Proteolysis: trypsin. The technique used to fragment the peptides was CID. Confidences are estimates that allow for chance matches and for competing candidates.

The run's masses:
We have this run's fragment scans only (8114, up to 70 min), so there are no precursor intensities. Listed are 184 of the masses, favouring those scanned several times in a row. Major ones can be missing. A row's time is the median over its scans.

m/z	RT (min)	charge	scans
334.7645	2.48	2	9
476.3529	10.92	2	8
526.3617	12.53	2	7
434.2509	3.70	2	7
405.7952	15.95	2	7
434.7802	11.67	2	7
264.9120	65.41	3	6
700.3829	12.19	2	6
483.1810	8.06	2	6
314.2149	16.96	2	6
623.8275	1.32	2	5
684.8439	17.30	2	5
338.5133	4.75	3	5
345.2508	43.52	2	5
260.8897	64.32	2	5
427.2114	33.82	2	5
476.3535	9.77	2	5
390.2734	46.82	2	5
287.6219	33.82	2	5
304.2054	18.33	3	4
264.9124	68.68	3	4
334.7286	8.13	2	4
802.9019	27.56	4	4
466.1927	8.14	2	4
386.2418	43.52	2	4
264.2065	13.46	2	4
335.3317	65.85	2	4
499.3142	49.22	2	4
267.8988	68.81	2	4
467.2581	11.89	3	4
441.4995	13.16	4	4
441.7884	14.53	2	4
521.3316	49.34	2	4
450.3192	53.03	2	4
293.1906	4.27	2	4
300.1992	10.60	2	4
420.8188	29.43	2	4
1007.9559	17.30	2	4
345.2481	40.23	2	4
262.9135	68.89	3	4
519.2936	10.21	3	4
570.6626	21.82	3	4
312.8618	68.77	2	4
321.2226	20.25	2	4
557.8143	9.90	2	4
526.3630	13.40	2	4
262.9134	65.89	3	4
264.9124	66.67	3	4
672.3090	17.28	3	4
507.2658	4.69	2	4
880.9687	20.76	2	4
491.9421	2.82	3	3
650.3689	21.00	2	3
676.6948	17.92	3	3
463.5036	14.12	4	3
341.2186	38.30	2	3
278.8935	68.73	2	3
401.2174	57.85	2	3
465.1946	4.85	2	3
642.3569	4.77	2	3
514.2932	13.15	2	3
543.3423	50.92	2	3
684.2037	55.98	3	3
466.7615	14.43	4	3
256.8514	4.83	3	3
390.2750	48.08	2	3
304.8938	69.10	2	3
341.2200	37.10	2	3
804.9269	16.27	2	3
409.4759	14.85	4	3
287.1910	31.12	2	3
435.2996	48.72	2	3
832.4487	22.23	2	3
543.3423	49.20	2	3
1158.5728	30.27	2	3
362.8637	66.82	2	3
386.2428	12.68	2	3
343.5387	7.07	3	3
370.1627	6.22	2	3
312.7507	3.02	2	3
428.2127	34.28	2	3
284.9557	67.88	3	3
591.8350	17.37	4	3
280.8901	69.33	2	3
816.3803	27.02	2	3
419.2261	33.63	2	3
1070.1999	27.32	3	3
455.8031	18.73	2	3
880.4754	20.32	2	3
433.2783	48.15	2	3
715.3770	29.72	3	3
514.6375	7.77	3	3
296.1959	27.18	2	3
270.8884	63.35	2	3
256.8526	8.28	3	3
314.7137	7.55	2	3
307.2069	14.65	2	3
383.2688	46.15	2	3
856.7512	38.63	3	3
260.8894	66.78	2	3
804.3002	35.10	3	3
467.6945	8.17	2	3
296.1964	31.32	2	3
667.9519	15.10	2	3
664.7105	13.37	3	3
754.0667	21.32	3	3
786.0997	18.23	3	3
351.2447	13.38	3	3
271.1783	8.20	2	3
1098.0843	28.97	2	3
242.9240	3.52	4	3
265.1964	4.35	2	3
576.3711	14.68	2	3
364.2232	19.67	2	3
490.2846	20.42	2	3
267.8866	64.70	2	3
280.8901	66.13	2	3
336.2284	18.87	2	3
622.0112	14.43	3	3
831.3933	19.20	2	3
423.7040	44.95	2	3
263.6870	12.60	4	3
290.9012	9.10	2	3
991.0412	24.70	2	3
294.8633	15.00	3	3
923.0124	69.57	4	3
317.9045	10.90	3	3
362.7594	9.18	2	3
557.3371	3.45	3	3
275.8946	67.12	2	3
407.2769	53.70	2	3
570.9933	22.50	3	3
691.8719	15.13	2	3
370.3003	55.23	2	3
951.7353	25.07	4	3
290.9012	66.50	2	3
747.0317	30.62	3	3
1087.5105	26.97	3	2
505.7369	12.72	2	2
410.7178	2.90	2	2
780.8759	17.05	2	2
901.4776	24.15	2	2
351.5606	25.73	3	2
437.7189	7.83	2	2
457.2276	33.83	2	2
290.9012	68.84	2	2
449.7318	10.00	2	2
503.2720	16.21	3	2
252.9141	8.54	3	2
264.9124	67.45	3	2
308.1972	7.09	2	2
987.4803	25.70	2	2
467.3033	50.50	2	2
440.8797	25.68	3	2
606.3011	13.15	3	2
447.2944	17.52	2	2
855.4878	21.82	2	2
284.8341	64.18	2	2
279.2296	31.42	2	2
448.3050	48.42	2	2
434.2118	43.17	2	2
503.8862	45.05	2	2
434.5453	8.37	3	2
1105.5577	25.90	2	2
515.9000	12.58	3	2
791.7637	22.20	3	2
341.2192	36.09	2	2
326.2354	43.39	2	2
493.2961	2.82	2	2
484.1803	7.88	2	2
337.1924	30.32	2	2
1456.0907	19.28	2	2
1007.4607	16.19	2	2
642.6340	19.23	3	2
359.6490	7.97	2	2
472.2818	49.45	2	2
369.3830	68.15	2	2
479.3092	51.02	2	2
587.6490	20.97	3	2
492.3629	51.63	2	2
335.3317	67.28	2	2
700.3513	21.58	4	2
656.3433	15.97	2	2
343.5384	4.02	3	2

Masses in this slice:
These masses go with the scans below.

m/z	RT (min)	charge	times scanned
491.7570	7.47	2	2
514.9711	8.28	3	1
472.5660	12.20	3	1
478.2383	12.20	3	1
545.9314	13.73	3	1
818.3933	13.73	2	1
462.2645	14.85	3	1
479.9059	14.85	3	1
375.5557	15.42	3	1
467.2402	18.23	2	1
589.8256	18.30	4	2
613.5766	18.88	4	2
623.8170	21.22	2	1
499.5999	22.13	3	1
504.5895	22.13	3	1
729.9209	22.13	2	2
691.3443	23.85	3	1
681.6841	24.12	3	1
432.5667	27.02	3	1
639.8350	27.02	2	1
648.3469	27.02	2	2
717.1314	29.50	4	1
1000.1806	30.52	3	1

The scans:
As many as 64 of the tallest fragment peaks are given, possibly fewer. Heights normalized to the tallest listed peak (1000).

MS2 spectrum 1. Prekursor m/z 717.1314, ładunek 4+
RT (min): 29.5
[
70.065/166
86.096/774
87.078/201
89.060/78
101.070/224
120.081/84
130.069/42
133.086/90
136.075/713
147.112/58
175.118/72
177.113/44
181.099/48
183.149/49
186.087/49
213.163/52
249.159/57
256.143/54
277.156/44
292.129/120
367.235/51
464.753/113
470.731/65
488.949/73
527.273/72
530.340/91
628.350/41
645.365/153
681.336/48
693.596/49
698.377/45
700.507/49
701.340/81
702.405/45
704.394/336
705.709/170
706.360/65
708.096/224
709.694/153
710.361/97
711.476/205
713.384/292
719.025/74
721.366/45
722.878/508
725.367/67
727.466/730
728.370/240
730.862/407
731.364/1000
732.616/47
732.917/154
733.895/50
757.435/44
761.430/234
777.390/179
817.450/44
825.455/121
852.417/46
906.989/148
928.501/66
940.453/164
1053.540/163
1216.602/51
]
Rank 1: FPQYLQYLYQGPIVLNPWDQVKR
Confidence: 90%
Identified fragments:
- 70.07: imm. P
- 86.10: imm. L/I
- 101.07: imm. Q
- 120.08: imm. F
- 136.08: imm. Y
- 175.12: y(1)
- 367.24: int(GPIV)
- 464.75: y(7)(2+)
- 488.95: y(12)(3+)
- 530.34: y(4)
- 645.37: y(5)
- 732.92: y(12)(2+)
- 761.43: y(13)(2+)
- 777.39: b(6)
- 825.46: y(14)(2+)
- 906.99: y(15)(2+)
- 928.50: y(7)
- 940.45: b(7)
- 1053.54: b(8)
- 1216.60: b(9)

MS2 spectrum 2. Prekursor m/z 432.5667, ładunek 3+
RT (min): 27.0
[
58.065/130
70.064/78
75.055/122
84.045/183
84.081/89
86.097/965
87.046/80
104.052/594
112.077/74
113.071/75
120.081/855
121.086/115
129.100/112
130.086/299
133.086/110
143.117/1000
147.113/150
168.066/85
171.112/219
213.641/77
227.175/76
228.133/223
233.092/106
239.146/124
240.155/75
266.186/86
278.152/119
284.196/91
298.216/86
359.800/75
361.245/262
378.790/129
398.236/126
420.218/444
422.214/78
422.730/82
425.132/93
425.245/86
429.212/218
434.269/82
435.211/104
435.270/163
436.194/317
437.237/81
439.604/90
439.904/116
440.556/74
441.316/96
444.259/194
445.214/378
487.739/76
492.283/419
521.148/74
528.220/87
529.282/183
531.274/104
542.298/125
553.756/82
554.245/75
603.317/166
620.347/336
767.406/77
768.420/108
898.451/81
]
Rank 1: GILNMFQMTIK
Confidence: 99%
Identified fragments:
- 84.05: imm. Q-NH3
- 84.08: imm. K-NH3
- 86.10: imm. L/I
- 104.05: imm. M
- 120.08: imm. F
- 121.09: imm. F iso1
- 130.09: y(1)-NH3
- 143.12: a(2)
- 147.11: y(1)
- 171.11: b(2)
- 227.18: int(IL)
- 228.13: int(LN)
- 266.19: b(3)-H2O
- 284.20: b(3)
- 361.25: y(3)
- 398.24: b(4)
- 492.28: y(4)
- 529.28: b(5)
- 603.32: y(5)-NH3
- 620.35: y(5)
- 767.41: y(6)
- 898.45: y(7)

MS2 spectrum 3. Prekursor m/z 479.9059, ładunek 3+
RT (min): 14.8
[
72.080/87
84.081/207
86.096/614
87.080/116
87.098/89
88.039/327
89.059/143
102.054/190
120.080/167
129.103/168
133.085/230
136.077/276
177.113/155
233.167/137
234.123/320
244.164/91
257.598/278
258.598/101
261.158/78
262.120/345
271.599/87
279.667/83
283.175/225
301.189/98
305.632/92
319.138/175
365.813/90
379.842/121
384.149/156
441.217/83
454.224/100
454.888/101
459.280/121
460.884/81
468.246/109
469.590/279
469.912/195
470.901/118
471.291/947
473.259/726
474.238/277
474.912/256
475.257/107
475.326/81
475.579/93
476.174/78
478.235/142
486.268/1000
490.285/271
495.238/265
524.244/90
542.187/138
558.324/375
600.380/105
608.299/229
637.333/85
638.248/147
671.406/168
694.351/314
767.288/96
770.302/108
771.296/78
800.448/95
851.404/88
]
Rank 1: IRSEVEISGIGPK plus an iron(III) ion in place of three protons (+52.911 Da), site not determined
Confidence: 90%
Identified fragments:
- 72.08: imm. V
- 84.08: imm. K-NH3
- 86.10: imm. L/I
- 87.10: imm. L/I iso1
- 102.05: imm. E
- 129.10: y(1)-H2O
- 244.16: y(2)
- 279.67: y(6)(2+)
- 283.18: y(3)-H2O
- 301.19: y(3)
- 384.15: b(6)(2+)
- 471.29: y(5)
- 558.32: y(6)
- 638.25: b(5)
- 671.41: y(7)
- 767.29: b(6)
- 800.45: y(8)

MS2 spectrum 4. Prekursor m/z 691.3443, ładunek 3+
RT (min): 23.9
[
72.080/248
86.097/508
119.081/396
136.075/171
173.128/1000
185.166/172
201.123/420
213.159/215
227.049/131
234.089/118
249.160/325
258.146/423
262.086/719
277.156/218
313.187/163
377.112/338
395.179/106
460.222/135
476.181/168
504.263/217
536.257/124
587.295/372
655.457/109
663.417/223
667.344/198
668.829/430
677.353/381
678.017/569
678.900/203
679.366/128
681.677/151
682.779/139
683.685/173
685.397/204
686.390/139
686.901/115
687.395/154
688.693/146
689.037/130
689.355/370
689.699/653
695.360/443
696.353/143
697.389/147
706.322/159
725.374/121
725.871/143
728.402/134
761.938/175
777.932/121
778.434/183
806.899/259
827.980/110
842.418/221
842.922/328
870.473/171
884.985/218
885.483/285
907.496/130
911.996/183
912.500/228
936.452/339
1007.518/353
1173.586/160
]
Rank 1: SIGMAYIYPCPVDVMKER
Confidence: 85%
Identified fragments:
- 72.08: imm. V
- 86.10: imm. L/I
- 136.08: imm. Y
- 173.13: a(2)
- 201.12: b(2)
- 258.15: b(3)
- 460.22: b(5)
- 587.30: y(10)(2+)
- 668.83: y(11)(2+)
- 725.37: y(12)(2+)
- 725.87: y(12)(2+) iso1
- 806.90: y(13)(2+)
- 842.42: y(14)(2+)
- 842.92: y(14)(2+) iso1
- 936.45: y(16)(2+)
- 1173.59: y(10)

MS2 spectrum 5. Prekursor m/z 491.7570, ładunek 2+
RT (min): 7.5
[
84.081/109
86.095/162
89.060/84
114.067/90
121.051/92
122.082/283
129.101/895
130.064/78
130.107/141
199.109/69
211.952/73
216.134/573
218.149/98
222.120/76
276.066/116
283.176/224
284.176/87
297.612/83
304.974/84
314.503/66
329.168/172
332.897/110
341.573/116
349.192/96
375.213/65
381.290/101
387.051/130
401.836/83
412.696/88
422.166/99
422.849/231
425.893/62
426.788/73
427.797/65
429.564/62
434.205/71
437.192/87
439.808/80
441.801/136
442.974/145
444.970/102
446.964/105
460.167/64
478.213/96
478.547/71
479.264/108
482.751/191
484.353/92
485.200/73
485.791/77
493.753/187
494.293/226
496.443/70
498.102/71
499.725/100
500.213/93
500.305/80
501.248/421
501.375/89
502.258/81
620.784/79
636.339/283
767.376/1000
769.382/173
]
Rank 1: SKMSLSMAK
Confidence: 95%
Identified fragments:
- 84.08: imm. K-NH3
- 86.10: imm. L/I
- 129.10: y(1)-H2O
- 199.11: b(2)-NH3
- 216.13: b(2)
- 218.15: y(2)
- 349.19: y(3)
- 434.21: b(4)
- 482.75: precursor-H2O(2+)
- 636.34: y(6)
- 767.38: y(7)

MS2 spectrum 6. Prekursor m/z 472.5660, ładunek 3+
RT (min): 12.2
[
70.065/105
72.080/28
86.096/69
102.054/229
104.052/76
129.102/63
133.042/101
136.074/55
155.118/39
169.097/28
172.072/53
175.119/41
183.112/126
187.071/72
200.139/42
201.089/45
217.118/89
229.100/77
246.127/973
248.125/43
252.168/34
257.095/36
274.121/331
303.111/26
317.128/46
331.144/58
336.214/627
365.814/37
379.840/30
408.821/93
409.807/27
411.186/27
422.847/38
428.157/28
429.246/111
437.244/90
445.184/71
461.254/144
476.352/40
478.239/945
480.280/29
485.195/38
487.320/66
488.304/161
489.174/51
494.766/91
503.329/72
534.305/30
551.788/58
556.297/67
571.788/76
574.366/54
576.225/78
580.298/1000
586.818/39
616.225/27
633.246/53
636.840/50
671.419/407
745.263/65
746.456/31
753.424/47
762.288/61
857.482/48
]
Rank 1: C(pyrocam)IGNMGEPASLKR
Confidence: 90%
Identified fragments:
- 70.07: imm. P
- 86.10: imm. L/I
- 102.05: imm. E
- 104.05: imm. M
- 169.10: int(PA)
- 172.07: int(GN)
- 175.12: y(1)
- 187.07: int(GE)
- 200.14: y(3)-NH3(2+)
- 229.10: a(2)
- 252.17: y(4)(2+)
- 257.10: b(2)
- 303.11: int(GNM)
- 336.21: y(6)(2+)
- 428.16: b(4)
- 429.25: y(8)(2+)
- 494.77: y(9)(2+)
- 503.33: y(4)
- 551.79: y(10)(2+)
- 571.79: y(11)-NH3(2+)
- 574.37: y(5)
- 580.30: y(11)(2+)
- 616.23: b(6)
- 636.84: y(12)(2+)
- 671.42: y(6)
- 745.26: b(7)
- 857.48: y(8)

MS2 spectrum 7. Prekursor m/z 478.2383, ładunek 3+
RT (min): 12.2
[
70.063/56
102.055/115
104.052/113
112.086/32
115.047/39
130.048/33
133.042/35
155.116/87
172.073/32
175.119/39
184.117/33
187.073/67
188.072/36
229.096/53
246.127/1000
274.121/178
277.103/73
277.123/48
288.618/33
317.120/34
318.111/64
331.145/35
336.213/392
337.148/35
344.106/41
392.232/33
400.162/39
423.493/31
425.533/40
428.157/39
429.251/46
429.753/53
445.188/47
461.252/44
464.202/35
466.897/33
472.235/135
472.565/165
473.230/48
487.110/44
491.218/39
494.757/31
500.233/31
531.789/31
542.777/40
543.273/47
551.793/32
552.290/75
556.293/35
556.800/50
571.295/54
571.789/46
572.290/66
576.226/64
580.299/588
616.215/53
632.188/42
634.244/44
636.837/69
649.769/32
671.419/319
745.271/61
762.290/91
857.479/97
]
Against scan 6, this peptide measures about 17.02 Da heavier. Shared peaks include scan 6's y(6), y(6)(2+), y(8), y(8)(2+), y(9)(2+), y(10)(2+), y(11)(2+) and y(12)(2+). Shifted by that mass: scan 6's b(7) to 762.29.
Rank 1: C(cam)IGNMGEPASLKR
Confidence: 99%
Identified fragments:
- 70.06: imm. P
- 102.06: imm. E
- 104.05: imm. M
- 112.09: imm. R-NH3
- 133.04: a(1)
- 172.07: int(GN)
- 175.12: y(1)
- 187.07: int(GE)
- 246.13: a(2)
- 274.12: b(2)
- 318.11: int(MGE)
- 331.15: b(3)
- 336.21: y(6)(2+)
- 428.16: b(4)-NH3
- 429.25: y(8)(2+)
- 445.19: b(4)
- 472.24: precursor-H2O(3+)
- 472.57: precursor-NH3(3+)
- 494.76: y(9)(2+)
- 542.78: y(10)-H2O(2+)
- 543.27: y(10)-NH3(2+)
- 551.79: y(10)(2+)
- 571.30: y(11)-H2O(2+)
- 571.79: y(11)-NH3(2+)
- 576.23: b(5)
- 580.30: y(11)(2+)
- 616.22: b(6)-NH3
- 636.84: y(12)(2+)
- 671.42: y(6)
- 745.27: b(7)-NH3
- 762.29: b(7)
- 857.48: y(8)

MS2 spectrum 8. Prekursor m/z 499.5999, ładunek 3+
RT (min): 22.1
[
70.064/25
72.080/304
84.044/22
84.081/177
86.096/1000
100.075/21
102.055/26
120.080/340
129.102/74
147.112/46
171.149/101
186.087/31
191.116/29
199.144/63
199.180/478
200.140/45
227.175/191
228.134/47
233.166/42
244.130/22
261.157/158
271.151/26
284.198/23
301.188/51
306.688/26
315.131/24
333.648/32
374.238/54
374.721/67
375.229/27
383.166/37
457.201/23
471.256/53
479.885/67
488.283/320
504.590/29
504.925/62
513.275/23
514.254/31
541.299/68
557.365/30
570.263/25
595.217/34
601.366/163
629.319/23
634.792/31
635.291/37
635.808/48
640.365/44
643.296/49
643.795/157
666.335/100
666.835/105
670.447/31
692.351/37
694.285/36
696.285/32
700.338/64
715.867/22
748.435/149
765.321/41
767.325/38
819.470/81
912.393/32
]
Rank 1: ILGQEVAFININK plus a potassium ion in place of a proton (+37.956 Da), site not determined
Confidence: 90%
Identified fragments:
- 72.08: imm. V
- 84.04: imm. Q-NH3
- 84.08: imm. K-NH3
- 86.10: imm. L/I
- 120.08: imm. F
- 129.10: y(1)-H2O
- 147.11: y(1)
- 186.09: int(GQ)
- 199.18: a(2)
- 200.14: int(IN-CO)
- 227.18: b(2)
- 228.13: int(IN)
- 244.13: y(2)-NH3
- 261.16: y(2)
- 284.20: b(3)
- 301.19: y(5)(2+)
- 374.24: y(3)
- 374.72: y(6)(2+)
- 471.26: y(4)-NH3
- 488.28: y(4)
- 601.37: y(5)
- 635.81: y(11)(2+)
- 692.35: y(12)(2+)
- 748.44: y(6)
- 819.47: y(7)

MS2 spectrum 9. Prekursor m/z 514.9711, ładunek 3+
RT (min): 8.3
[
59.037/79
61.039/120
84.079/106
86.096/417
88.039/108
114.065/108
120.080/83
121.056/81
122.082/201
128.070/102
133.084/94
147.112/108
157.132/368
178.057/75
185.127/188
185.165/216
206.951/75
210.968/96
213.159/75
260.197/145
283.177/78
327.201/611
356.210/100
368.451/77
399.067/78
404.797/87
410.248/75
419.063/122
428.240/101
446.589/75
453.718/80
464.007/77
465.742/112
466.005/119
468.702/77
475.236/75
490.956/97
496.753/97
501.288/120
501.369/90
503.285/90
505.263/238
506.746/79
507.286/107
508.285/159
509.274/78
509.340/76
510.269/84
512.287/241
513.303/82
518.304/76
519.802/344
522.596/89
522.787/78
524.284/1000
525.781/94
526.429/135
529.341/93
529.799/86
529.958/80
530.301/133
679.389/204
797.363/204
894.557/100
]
Rank 1: unassigned

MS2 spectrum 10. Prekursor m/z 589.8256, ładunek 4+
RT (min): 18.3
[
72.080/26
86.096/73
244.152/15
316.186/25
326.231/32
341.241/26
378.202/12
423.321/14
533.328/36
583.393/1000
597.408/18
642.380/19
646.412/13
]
Rank 1: SIKAEIPPC(cam)KEETNLIIVSSK
Confidence: 60%
Identified fragments:
- 72.08: imm. V
- 86.10: imm. L/I
- 533.33: y(5)
- 642.38: b(6)
- 646.41: y(6)

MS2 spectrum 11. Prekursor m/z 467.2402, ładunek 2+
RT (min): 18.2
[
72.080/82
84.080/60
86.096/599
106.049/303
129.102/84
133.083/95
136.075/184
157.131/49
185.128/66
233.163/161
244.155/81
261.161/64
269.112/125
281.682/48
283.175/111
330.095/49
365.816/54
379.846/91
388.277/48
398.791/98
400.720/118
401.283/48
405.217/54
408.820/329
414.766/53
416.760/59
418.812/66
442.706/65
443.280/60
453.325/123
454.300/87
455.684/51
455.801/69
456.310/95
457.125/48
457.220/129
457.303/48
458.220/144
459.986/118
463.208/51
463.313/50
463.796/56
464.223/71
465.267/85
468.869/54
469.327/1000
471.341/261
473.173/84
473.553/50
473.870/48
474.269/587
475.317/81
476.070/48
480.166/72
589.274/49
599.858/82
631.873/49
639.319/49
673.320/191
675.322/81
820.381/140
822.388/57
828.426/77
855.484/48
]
Rank 1: unassigned

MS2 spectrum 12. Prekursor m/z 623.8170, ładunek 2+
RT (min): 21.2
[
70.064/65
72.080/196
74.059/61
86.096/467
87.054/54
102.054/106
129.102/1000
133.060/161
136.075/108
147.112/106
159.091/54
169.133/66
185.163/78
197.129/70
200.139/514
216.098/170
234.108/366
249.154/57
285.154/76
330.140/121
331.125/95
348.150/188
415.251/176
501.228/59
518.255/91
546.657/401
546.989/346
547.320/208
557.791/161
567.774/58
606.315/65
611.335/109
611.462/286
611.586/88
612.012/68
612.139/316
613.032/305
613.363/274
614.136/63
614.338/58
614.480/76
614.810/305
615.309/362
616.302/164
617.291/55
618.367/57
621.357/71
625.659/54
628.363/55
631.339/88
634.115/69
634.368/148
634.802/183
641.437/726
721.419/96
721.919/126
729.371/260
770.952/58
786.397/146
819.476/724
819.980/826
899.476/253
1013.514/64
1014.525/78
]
Rank 1: HMTFVIGINTN
Confidence: 99%
Identified fragments:
- 72.08: imm. V
- 74.06: imm. T
- 86.10: imm. L/I
- 87.05: imm. N
- 133.06: y(1)
- 216.10: y(2)-H2O
- 234.11: y(2)
- 285.15: int(GIN)
- 330.14: y(3)-H2O
- 331.13: y(3)-NH3
- 348.15: y(3)
- 501.23: y(5)-NH3
- 518.26: y(5)
- 557.79: b(10)(2+)
- 614.81: precursor-H2O(2+)
- 615.31: precursor-NH3(2+)
- 631.34: y(6)
- 729.37: b(6)
- 786.40: b(7)
- 899.48: b(8)
- 1013.51: b(9)
- 1014.53: b(9) iso1

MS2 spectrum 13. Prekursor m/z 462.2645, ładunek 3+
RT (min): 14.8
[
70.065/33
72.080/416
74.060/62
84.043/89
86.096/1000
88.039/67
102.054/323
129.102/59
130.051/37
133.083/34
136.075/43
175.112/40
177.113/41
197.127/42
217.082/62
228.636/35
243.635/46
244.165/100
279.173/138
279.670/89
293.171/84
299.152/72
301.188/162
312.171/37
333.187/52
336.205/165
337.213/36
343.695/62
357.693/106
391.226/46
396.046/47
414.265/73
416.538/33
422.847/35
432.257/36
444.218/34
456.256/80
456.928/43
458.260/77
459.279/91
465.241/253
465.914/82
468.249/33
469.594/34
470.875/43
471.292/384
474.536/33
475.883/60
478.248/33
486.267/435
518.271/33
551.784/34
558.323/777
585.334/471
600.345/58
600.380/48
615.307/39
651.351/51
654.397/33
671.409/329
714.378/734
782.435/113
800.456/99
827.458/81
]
Compared with scan 3, this peptide measures about 52.92 Da lighter. Shared peaks include scan 3's y(2), y(3), y(5), y(6), y(7) and y(8). Shifted by that mass, divided by the ion's charge: scan 3's b(5) to 585.33, b(6) to 714.38, b(6)(2+) to 357.69.
Rank 1: IRSEVEISGIGPK
Confidence: 99%
Identified fragments:
- 70.07: imm. P
- 72.08: imm. V
- 74.06: y(1)(2+)
- 84.04: imm. E-H2O
- 86.10: imm. L/I
- 102.05: imm. E
- 129.10: y(1)-H2O
- 217.08: int(SE)
- 243.64: b(4)(2+)
- 244.17: y(2)
- 293.17: b(5)(2+)
- 301.19: y(3)
- 336.21: y(7)(2+)
- 357.69: b(6)(2+)
- 414.27: y(4)
- 456.26: precursor-H2O(3+)
- 468.25: b(4)-H2O
- 471.29: y(5)
- 486.27: b(4)
- 558.32: y(6)
- 585.33: b(5)
- 671.41: y(7)
- 714.38: b(6)
- 782.44: y(8)-H2O
- 800.46: y(8)
- 827.46: b(7)

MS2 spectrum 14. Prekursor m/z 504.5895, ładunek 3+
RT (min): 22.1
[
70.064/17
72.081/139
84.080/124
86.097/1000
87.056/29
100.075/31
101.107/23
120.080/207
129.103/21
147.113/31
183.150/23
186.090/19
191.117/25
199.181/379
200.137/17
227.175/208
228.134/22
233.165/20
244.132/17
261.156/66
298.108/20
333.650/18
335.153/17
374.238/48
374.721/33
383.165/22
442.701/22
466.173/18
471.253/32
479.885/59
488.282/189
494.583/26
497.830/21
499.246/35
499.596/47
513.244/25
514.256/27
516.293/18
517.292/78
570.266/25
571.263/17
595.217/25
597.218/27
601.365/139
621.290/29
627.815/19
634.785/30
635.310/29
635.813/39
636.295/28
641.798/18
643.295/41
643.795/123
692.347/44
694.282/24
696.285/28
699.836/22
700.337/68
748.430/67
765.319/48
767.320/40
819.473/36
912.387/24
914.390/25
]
Relative to scan 8, the neutral mass is about 14.97 Da heavier. Shared peaks include that scan's y(1), y(2), y(3), y(4), y(5), y(6), y(6)(2+) and y(7). Shifted by that mass, divided by the ion's charge: that scan's y(11)(2+) to 643.30, y(12)(2+) to 699.84.
Rank 1: ILGQEVAFININK with an iron(III) ion in place of three protons (+52.911 Da) (unlocalised)
Confidence: 90%
Identified fragments:
- 72.08: imm. V
- 84.08: imm. K-NH3
- 86.10: imm. L/I
- 87.06: imm. N
- 101.11: imm. K
- 120.08: imm. F
- 129.10: y(1)-H2O
- 147.11: y(1)
- 199.18: a(2)
- 227.18: b(2)
- 228.13: int(IN)
- 244.13: y(2)-NH3
- 261.16: y(2)
- 374.24: y(3)
- 374.72: y(6)(2+)
- 471.25: y(4)-NH3
- 488.28: y(4)
- 601.37: y(5)
- 634.79: y(11)-NH3(2+)
- 643.30: y(11)(2+)
- 699.84: y(12)(2+)
- 748.43: y(6)
- 819.47: y(7)

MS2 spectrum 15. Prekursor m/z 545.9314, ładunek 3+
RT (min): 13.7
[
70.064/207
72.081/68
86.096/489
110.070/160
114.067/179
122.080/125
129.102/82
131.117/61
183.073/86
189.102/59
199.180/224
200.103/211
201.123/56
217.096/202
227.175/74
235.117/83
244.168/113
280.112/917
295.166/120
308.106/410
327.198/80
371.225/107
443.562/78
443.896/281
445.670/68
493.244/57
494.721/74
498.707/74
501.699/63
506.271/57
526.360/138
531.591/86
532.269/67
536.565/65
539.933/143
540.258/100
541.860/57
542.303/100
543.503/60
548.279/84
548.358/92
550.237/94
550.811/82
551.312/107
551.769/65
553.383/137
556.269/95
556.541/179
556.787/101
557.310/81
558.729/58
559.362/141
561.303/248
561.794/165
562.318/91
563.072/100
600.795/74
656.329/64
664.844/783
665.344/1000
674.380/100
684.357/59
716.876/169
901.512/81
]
Rank 1: C(cam)FPGYGMNSLKHPK
Confidence: 60%
Identified fragments:
- 70.06: imm. P
- 86.10: imm. L/I
- 110.07: imm. H
- 129.10: y(1)-H2O
- 244.17: y(2)
- 280.11: a(2)
- 308.11: b(2)
- 443.56: y(12)(3+)
- 506.27: y(9)(2+)
- 539.93: precursor-H2O(3+)
- 540.26: precursor-NH3(3+)
- 656.33: y(12)-NH3(2+)
- 664.84: y(12)(2+)
- 665.34: y(12)(2+) iso1

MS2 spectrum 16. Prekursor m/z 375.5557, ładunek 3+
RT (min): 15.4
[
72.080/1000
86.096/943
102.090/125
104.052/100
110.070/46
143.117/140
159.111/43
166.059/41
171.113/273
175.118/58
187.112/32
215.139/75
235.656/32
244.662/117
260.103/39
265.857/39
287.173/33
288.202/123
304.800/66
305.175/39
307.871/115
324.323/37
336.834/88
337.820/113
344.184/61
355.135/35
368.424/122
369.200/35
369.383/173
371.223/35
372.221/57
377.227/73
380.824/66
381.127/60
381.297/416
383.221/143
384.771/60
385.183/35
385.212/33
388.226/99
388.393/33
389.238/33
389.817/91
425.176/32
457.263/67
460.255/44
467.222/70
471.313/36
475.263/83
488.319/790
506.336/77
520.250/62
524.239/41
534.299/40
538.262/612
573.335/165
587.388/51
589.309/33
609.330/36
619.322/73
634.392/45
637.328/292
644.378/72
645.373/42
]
Rank 1: IHTDAVLSLR
Confidence: 75%
Identified fragments:
- 72.08: imm. V
- 86.10: imm. L/I
- 110.07: imm. H
- 143.12: int(AV-CO)
- 171.11: int(AV)
- 175.12: y(1)
- 235.66: y(4)-H2O(2+)
- 244.66: y(4)(2+)
- 288.20: y(2)
- 425.18: int(HTDA)
- 467.22: b(4)
- 488.32: y(4)
- 520.25: b(5)-H2O
- 538.26: b(5)
- 587.39: y(5)
- 609.33: a(6)
- 619.32: b(6)-H2O
- 637.33: b(6)

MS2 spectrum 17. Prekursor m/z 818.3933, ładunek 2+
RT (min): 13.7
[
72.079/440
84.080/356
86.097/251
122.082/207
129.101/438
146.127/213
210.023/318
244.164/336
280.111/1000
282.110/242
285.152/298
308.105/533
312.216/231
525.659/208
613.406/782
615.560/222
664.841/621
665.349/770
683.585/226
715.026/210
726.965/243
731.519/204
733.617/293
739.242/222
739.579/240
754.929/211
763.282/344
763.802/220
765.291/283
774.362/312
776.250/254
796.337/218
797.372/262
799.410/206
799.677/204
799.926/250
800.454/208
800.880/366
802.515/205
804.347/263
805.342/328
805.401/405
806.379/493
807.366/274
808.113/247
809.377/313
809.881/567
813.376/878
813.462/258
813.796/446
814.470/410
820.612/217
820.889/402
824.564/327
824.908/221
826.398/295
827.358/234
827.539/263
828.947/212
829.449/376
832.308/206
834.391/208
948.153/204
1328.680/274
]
Rank 1: C(cam)FPGYGMNSLKHPK
Confidence: 60%
Identified fragments:
- 84.08: imm. K-NH3
- 86.10: imm. L/I
- 129.10: y(1)-H2O
- 244.16: y(2)
- 280.11: a(2)
- 308.11: b(2)
- 664.84: y(12)(2+)
- 665.35: y(12)(2+) iso1
- 809.38: precursor-H2O(2+)
- 809.88: precursor-NH3(2+)
- 1328.68: y(12)

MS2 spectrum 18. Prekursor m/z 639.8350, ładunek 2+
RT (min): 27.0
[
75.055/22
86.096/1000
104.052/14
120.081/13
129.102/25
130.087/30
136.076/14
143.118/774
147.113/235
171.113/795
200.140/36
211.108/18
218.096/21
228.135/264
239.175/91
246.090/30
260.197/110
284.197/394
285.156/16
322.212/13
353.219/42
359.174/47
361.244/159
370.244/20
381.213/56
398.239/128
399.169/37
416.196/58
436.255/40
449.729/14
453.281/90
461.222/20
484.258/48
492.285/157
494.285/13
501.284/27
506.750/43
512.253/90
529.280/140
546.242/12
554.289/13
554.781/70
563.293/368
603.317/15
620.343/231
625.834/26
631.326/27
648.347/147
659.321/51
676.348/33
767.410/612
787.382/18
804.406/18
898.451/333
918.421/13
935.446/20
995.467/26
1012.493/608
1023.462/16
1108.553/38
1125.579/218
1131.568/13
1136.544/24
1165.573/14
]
Rank 1: no reliable match

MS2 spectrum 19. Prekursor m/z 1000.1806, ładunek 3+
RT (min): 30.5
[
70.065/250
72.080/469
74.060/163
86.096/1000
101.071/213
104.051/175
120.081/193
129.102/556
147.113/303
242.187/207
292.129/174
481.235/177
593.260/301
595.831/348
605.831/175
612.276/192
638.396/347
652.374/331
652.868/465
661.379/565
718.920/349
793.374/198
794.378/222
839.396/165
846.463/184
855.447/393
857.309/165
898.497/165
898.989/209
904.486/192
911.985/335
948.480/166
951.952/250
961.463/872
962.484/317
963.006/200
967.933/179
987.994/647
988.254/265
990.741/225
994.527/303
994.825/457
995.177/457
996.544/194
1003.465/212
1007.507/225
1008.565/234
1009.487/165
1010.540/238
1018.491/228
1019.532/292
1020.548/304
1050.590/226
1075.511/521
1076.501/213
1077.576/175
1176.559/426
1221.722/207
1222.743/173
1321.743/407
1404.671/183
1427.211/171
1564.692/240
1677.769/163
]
Rank 1: LGRPTLPSEVGTIIC(cam)DITNPASLDEMAK
Confidence: 90%
Identified fragments:
- 70.07: imm. P
- 72.08: imm. V
- 74.06: y(1)(2+)
- 86.10: imm. L/I
- 104.05: imm. M
- 129.10: y(1)-H2O
- 147.11: y(1)
- 481.24: y(9)(2+)
- 593.26: y(5)
- 595.83: b(12)-H2O(2+)
- 638.40: b(6)
- 652.37: b(13)-H2O(2+)
- 652.87: b(13)-NH3(2+)
- 661.38: b(13)(2+)
- 793.37: y(7)
- 839.40: y(15)(2+)
- 855.45: b(16)(2+)
- 911.99: b(17)(2+)
- 961.46: y(9)
- 962.48: y(27)(3+)
- 1019.53: b(19)(2+)
- 1050.59: b(10)
- 1075.51: y(10)
- 1176.56: y(11)
- 1321.74: b(13)
- 1404.67: y(13)
- 1564.69: y(14)
- 1677.77: y(15)

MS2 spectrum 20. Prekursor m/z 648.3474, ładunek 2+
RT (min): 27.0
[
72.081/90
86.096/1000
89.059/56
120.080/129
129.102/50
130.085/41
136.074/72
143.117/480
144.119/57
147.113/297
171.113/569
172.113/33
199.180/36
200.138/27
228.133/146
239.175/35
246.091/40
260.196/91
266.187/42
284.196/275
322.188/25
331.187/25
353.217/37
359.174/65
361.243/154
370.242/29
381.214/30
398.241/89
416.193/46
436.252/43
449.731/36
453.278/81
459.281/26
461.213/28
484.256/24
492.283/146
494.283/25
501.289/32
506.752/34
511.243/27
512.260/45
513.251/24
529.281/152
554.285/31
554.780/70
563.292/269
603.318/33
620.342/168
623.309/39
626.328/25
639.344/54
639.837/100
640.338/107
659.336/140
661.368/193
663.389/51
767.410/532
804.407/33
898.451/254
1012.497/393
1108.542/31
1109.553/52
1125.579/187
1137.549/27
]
Same neutral mass as scan 2, in a different charge state and at about the same time. Recurring here: that scan's b(4), b(5), y(1), y(3), y(4), y(5), y(6) and y(7).
Rank 1: GILNMFQMTIK
Confidence: 99%
Identified fragments:
- 86.10: imm. L/I
- 120.08: imm. F
- 129.10: y(1)-H2O
- 130.09: y(1)-NH3
- 143.12: a(2)
- 144.12: a(2) iso1
- 147.11: y(1)
- 171.11: b(2)
- 200.14: int(LN-CO)
- 228.13: int(LN)
- 246.09: int(NM)
- 260.20: y(2)
- 266.19: b(3)-H2O
- 284.20: b(3)
- 359.17: int(LNM)
- 361.24: y(3)
- 370.24: a(4)
- 381.21: b(4)-NH3
- 398.24: b(4)
- 449.73: y(7)(2+)
- 492.28: y(4)
- 506.75: y(8)(2+)
- 512.26: b(5)-NH3
- 529.28: b(5)
- 554.29: y(9)-H2O(2+)
- 554.78: y(9)-NH3(2+)
- 563.29: y(9)(2+)
- 603.32: y(5)-NH3
- 620.34: y(5)
- 639.34: precursor-H2O(2+)
- 639.84: precursor-NH3(2+)
- 640.34: precursor-NH3(2+) iso1
- 767.41: y(6)
- 804.41: b(7)
- 898.45: y(7)
- 1012.50: y(8)
- 1108.54: y(9)-NH3
- 1125.58: y(9)

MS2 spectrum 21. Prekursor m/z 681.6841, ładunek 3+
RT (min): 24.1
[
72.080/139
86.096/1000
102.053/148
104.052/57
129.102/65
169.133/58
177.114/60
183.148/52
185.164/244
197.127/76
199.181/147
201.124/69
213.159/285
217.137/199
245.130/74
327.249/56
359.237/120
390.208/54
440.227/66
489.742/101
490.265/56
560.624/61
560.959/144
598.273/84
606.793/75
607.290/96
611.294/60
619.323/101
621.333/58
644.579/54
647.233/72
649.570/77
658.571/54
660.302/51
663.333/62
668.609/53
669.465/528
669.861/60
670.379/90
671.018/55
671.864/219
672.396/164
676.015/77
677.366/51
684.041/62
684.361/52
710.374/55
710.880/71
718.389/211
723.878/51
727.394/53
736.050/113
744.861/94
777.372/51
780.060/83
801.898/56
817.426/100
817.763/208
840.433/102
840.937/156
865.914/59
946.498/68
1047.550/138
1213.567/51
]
Rank 1: VRGYYANTATDIVEMALR
Confidence: 99%
Identified fragments:
- 72.08: imm. V
- 86.10: imm. L/I
- 102.05: imm. E
- 104.05: imm. M
- 359.24: y(3)
- 489.74: b(9)-H2O(2+)
- 598.27: b(11)-NH3(2+)
- 606.79: b(11)(2+)
- 607.29: b(11)(2+) iso1
- 619.32: y(5)
- 663.33: b(12)(2+)
- 676.02: precursor-NH3(3+)
- 710.37: b(6)
- 718.39: y(6)
- 777.37: b(14)(2+)
- 865.91: y(15)(2+)
- 946.50: y(8)
- 1047.55: y(9)

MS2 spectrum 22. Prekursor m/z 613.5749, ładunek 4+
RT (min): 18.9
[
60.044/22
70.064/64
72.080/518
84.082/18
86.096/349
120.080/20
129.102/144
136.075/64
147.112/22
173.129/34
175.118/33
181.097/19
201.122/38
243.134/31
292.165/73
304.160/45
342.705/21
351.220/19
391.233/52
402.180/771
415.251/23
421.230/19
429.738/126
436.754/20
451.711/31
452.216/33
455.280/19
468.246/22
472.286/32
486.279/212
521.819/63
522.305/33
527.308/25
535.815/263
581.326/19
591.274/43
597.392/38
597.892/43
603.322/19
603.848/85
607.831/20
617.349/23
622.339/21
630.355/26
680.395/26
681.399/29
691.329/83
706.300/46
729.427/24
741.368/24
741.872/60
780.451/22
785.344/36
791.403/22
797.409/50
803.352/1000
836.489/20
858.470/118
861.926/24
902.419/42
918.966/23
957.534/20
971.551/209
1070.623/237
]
Rank 1: YKVPQLEIVPN(-nh3)SAEERLHSMK
Confidence: 30%
Identified fragments:
- 60.04: imm. S
- 70.06: imm. P
- 72.08: imm. V
- 84.08: imm. K-NH3
- 86.10: imm. L/I
- 129.10: y(1)-H2O
- 136.08: imm. Y
- 147.11: y(1)
- 243.13: int(LE)
- 292.17: b(2)
- 391.23: b(3)
- 429.74: b(7)(2+)
- 468.25: int(PQLE)
- 486.28: b(8)(2+)
- 535.82: b(9)(2+)
- 581.33: int(PQLEI)
- 680.40: int(PQLEIV)
- 691.33: y(12)(2+)
- 729.43: b(6)
- 797.41: y(14)(2+)
- 858.47: b(7)
- 861.93: y(15)(2+)
- 971.55: b(8)
- 1070.62: b(9)

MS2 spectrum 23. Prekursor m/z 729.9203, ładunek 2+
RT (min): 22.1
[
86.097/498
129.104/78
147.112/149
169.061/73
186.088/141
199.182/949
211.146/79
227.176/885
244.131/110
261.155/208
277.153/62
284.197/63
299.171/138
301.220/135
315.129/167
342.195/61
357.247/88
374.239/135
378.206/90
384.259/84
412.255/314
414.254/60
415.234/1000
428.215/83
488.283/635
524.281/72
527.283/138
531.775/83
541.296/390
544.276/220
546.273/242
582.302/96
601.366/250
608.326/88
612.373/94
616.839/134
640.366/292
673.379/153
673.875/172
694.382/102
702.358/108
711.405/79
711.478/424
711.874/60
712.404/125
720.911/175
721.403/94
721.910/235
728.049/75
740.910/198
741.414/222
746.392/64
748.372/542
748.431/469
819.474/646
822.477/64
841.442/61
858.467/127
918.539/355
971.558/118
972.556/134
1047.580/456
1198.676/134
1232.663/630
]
Relative to scan 8, this peptide measures about 37.95 Da lighter. Shared peaks include that scan's b(3), y(1), y(2), y(3), y(4), y(5), y(6) and y(7). Shifted by that mass, divided by the ion's charge: scan 8's y(11)(2+) to 616.84, y(12)(2+) to 673.38.
Rank 1: ILGQEVAFININK
Confidence: 99%
Identified fragments:
- 86.10: imm. L/I
- 147.11: y(1)
- 186.09: int(GQ)
- 199.18: a(2)
- 227.18: b(2)
- 244.13: y(2)-NH3
- 261.16: y(2)
- 284.20: b(3)
- 299.17: int(LGQ)
- 315.13: int(GQE)
- 374.24: y(3)
- 384.26: a(4)
- 412.26: b(4)
- 428.22: int(LGQE)
- 488.28: y(4)
- 541.30: b(5)
- 601.37: y(5)
- 608.33: y(11)-NH3(2+)
- 612.37: a(6)
- 616.84: y(11)(2+)
- 640.37: b(6)
- 673.38: y(12)(2+)
- 673.88: y(12)(2+) iso1
- 694.38: b(7)-NH3
- 711.41: b(7)
- 720.91: precursor-H2O(2+)
- 721.40: precursor-NH3(2+)
- 748.43: y(6)
- 819.47: y(7)
- 841.44: b(8)-NH3
- 858.47: b(8)
- 918.54: y(8)
- 971.56: b(9)
- 972.56: b(9) iso1
- 1047.58: y(9)
- 1198.68: b(11)
- 1232.66: y(11)

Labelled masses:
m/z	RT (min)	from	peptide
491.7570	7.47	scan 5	SKMSLSMAK
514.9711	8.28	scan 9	unassigned
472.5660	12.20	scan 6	C(pyrocam)IGNMGEPASLKR
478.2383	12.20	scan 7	C(cam)IGNMGEPASLKR
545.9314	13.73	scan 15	C(cam)FPGYGMNSLKHPK (uncertain)
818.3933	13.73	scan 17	C(cam)FPGYGMNSLKHPK (uncertain)
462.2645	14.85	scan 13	IRSEVEISGIGPK
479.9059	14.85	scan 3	IRSEVEISGIGPK and an iron(III) ion in place of three protons (+52.911 Da), position not fixed by the fragments
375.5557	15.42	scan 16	IHTDAVLSLR (uncertain)
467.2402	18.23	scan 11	unassigned
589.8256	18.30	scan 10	SIKAEIPPC(cam)KEETNLIIVSSK (uncertain)
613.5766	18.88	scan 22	YKVPQLEIVPN(-nh3)SAEERLHSMK (only a guess)
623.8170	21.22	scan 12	HMTFVIGINTN
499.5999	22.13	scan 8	ILGQEVAFININK plus a potassium ion in place of a proton (+37.956 Da), site not determined
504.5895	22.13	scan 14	ILGQEVAFININK with an iron(III) ion in place of three protons (+52.911 Da) (unlocalised)
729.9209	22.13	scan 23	ILGQEVAFININK
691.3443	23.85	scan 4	SIGMAYIYPCPVDVMKER
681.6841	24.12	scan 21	VRGYYANTATDIVEMALR
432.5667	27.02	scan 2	GILNMFQMTIK
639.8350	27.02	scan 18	unassigned
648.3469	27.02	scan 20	GILNMFQMTIK
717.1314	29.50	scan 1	FPQYLQYLYQGPIVLNPWDQVKR
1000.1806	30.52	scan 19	LGRPTLPSEVGTIIC(cam)DITNPASLDEMAK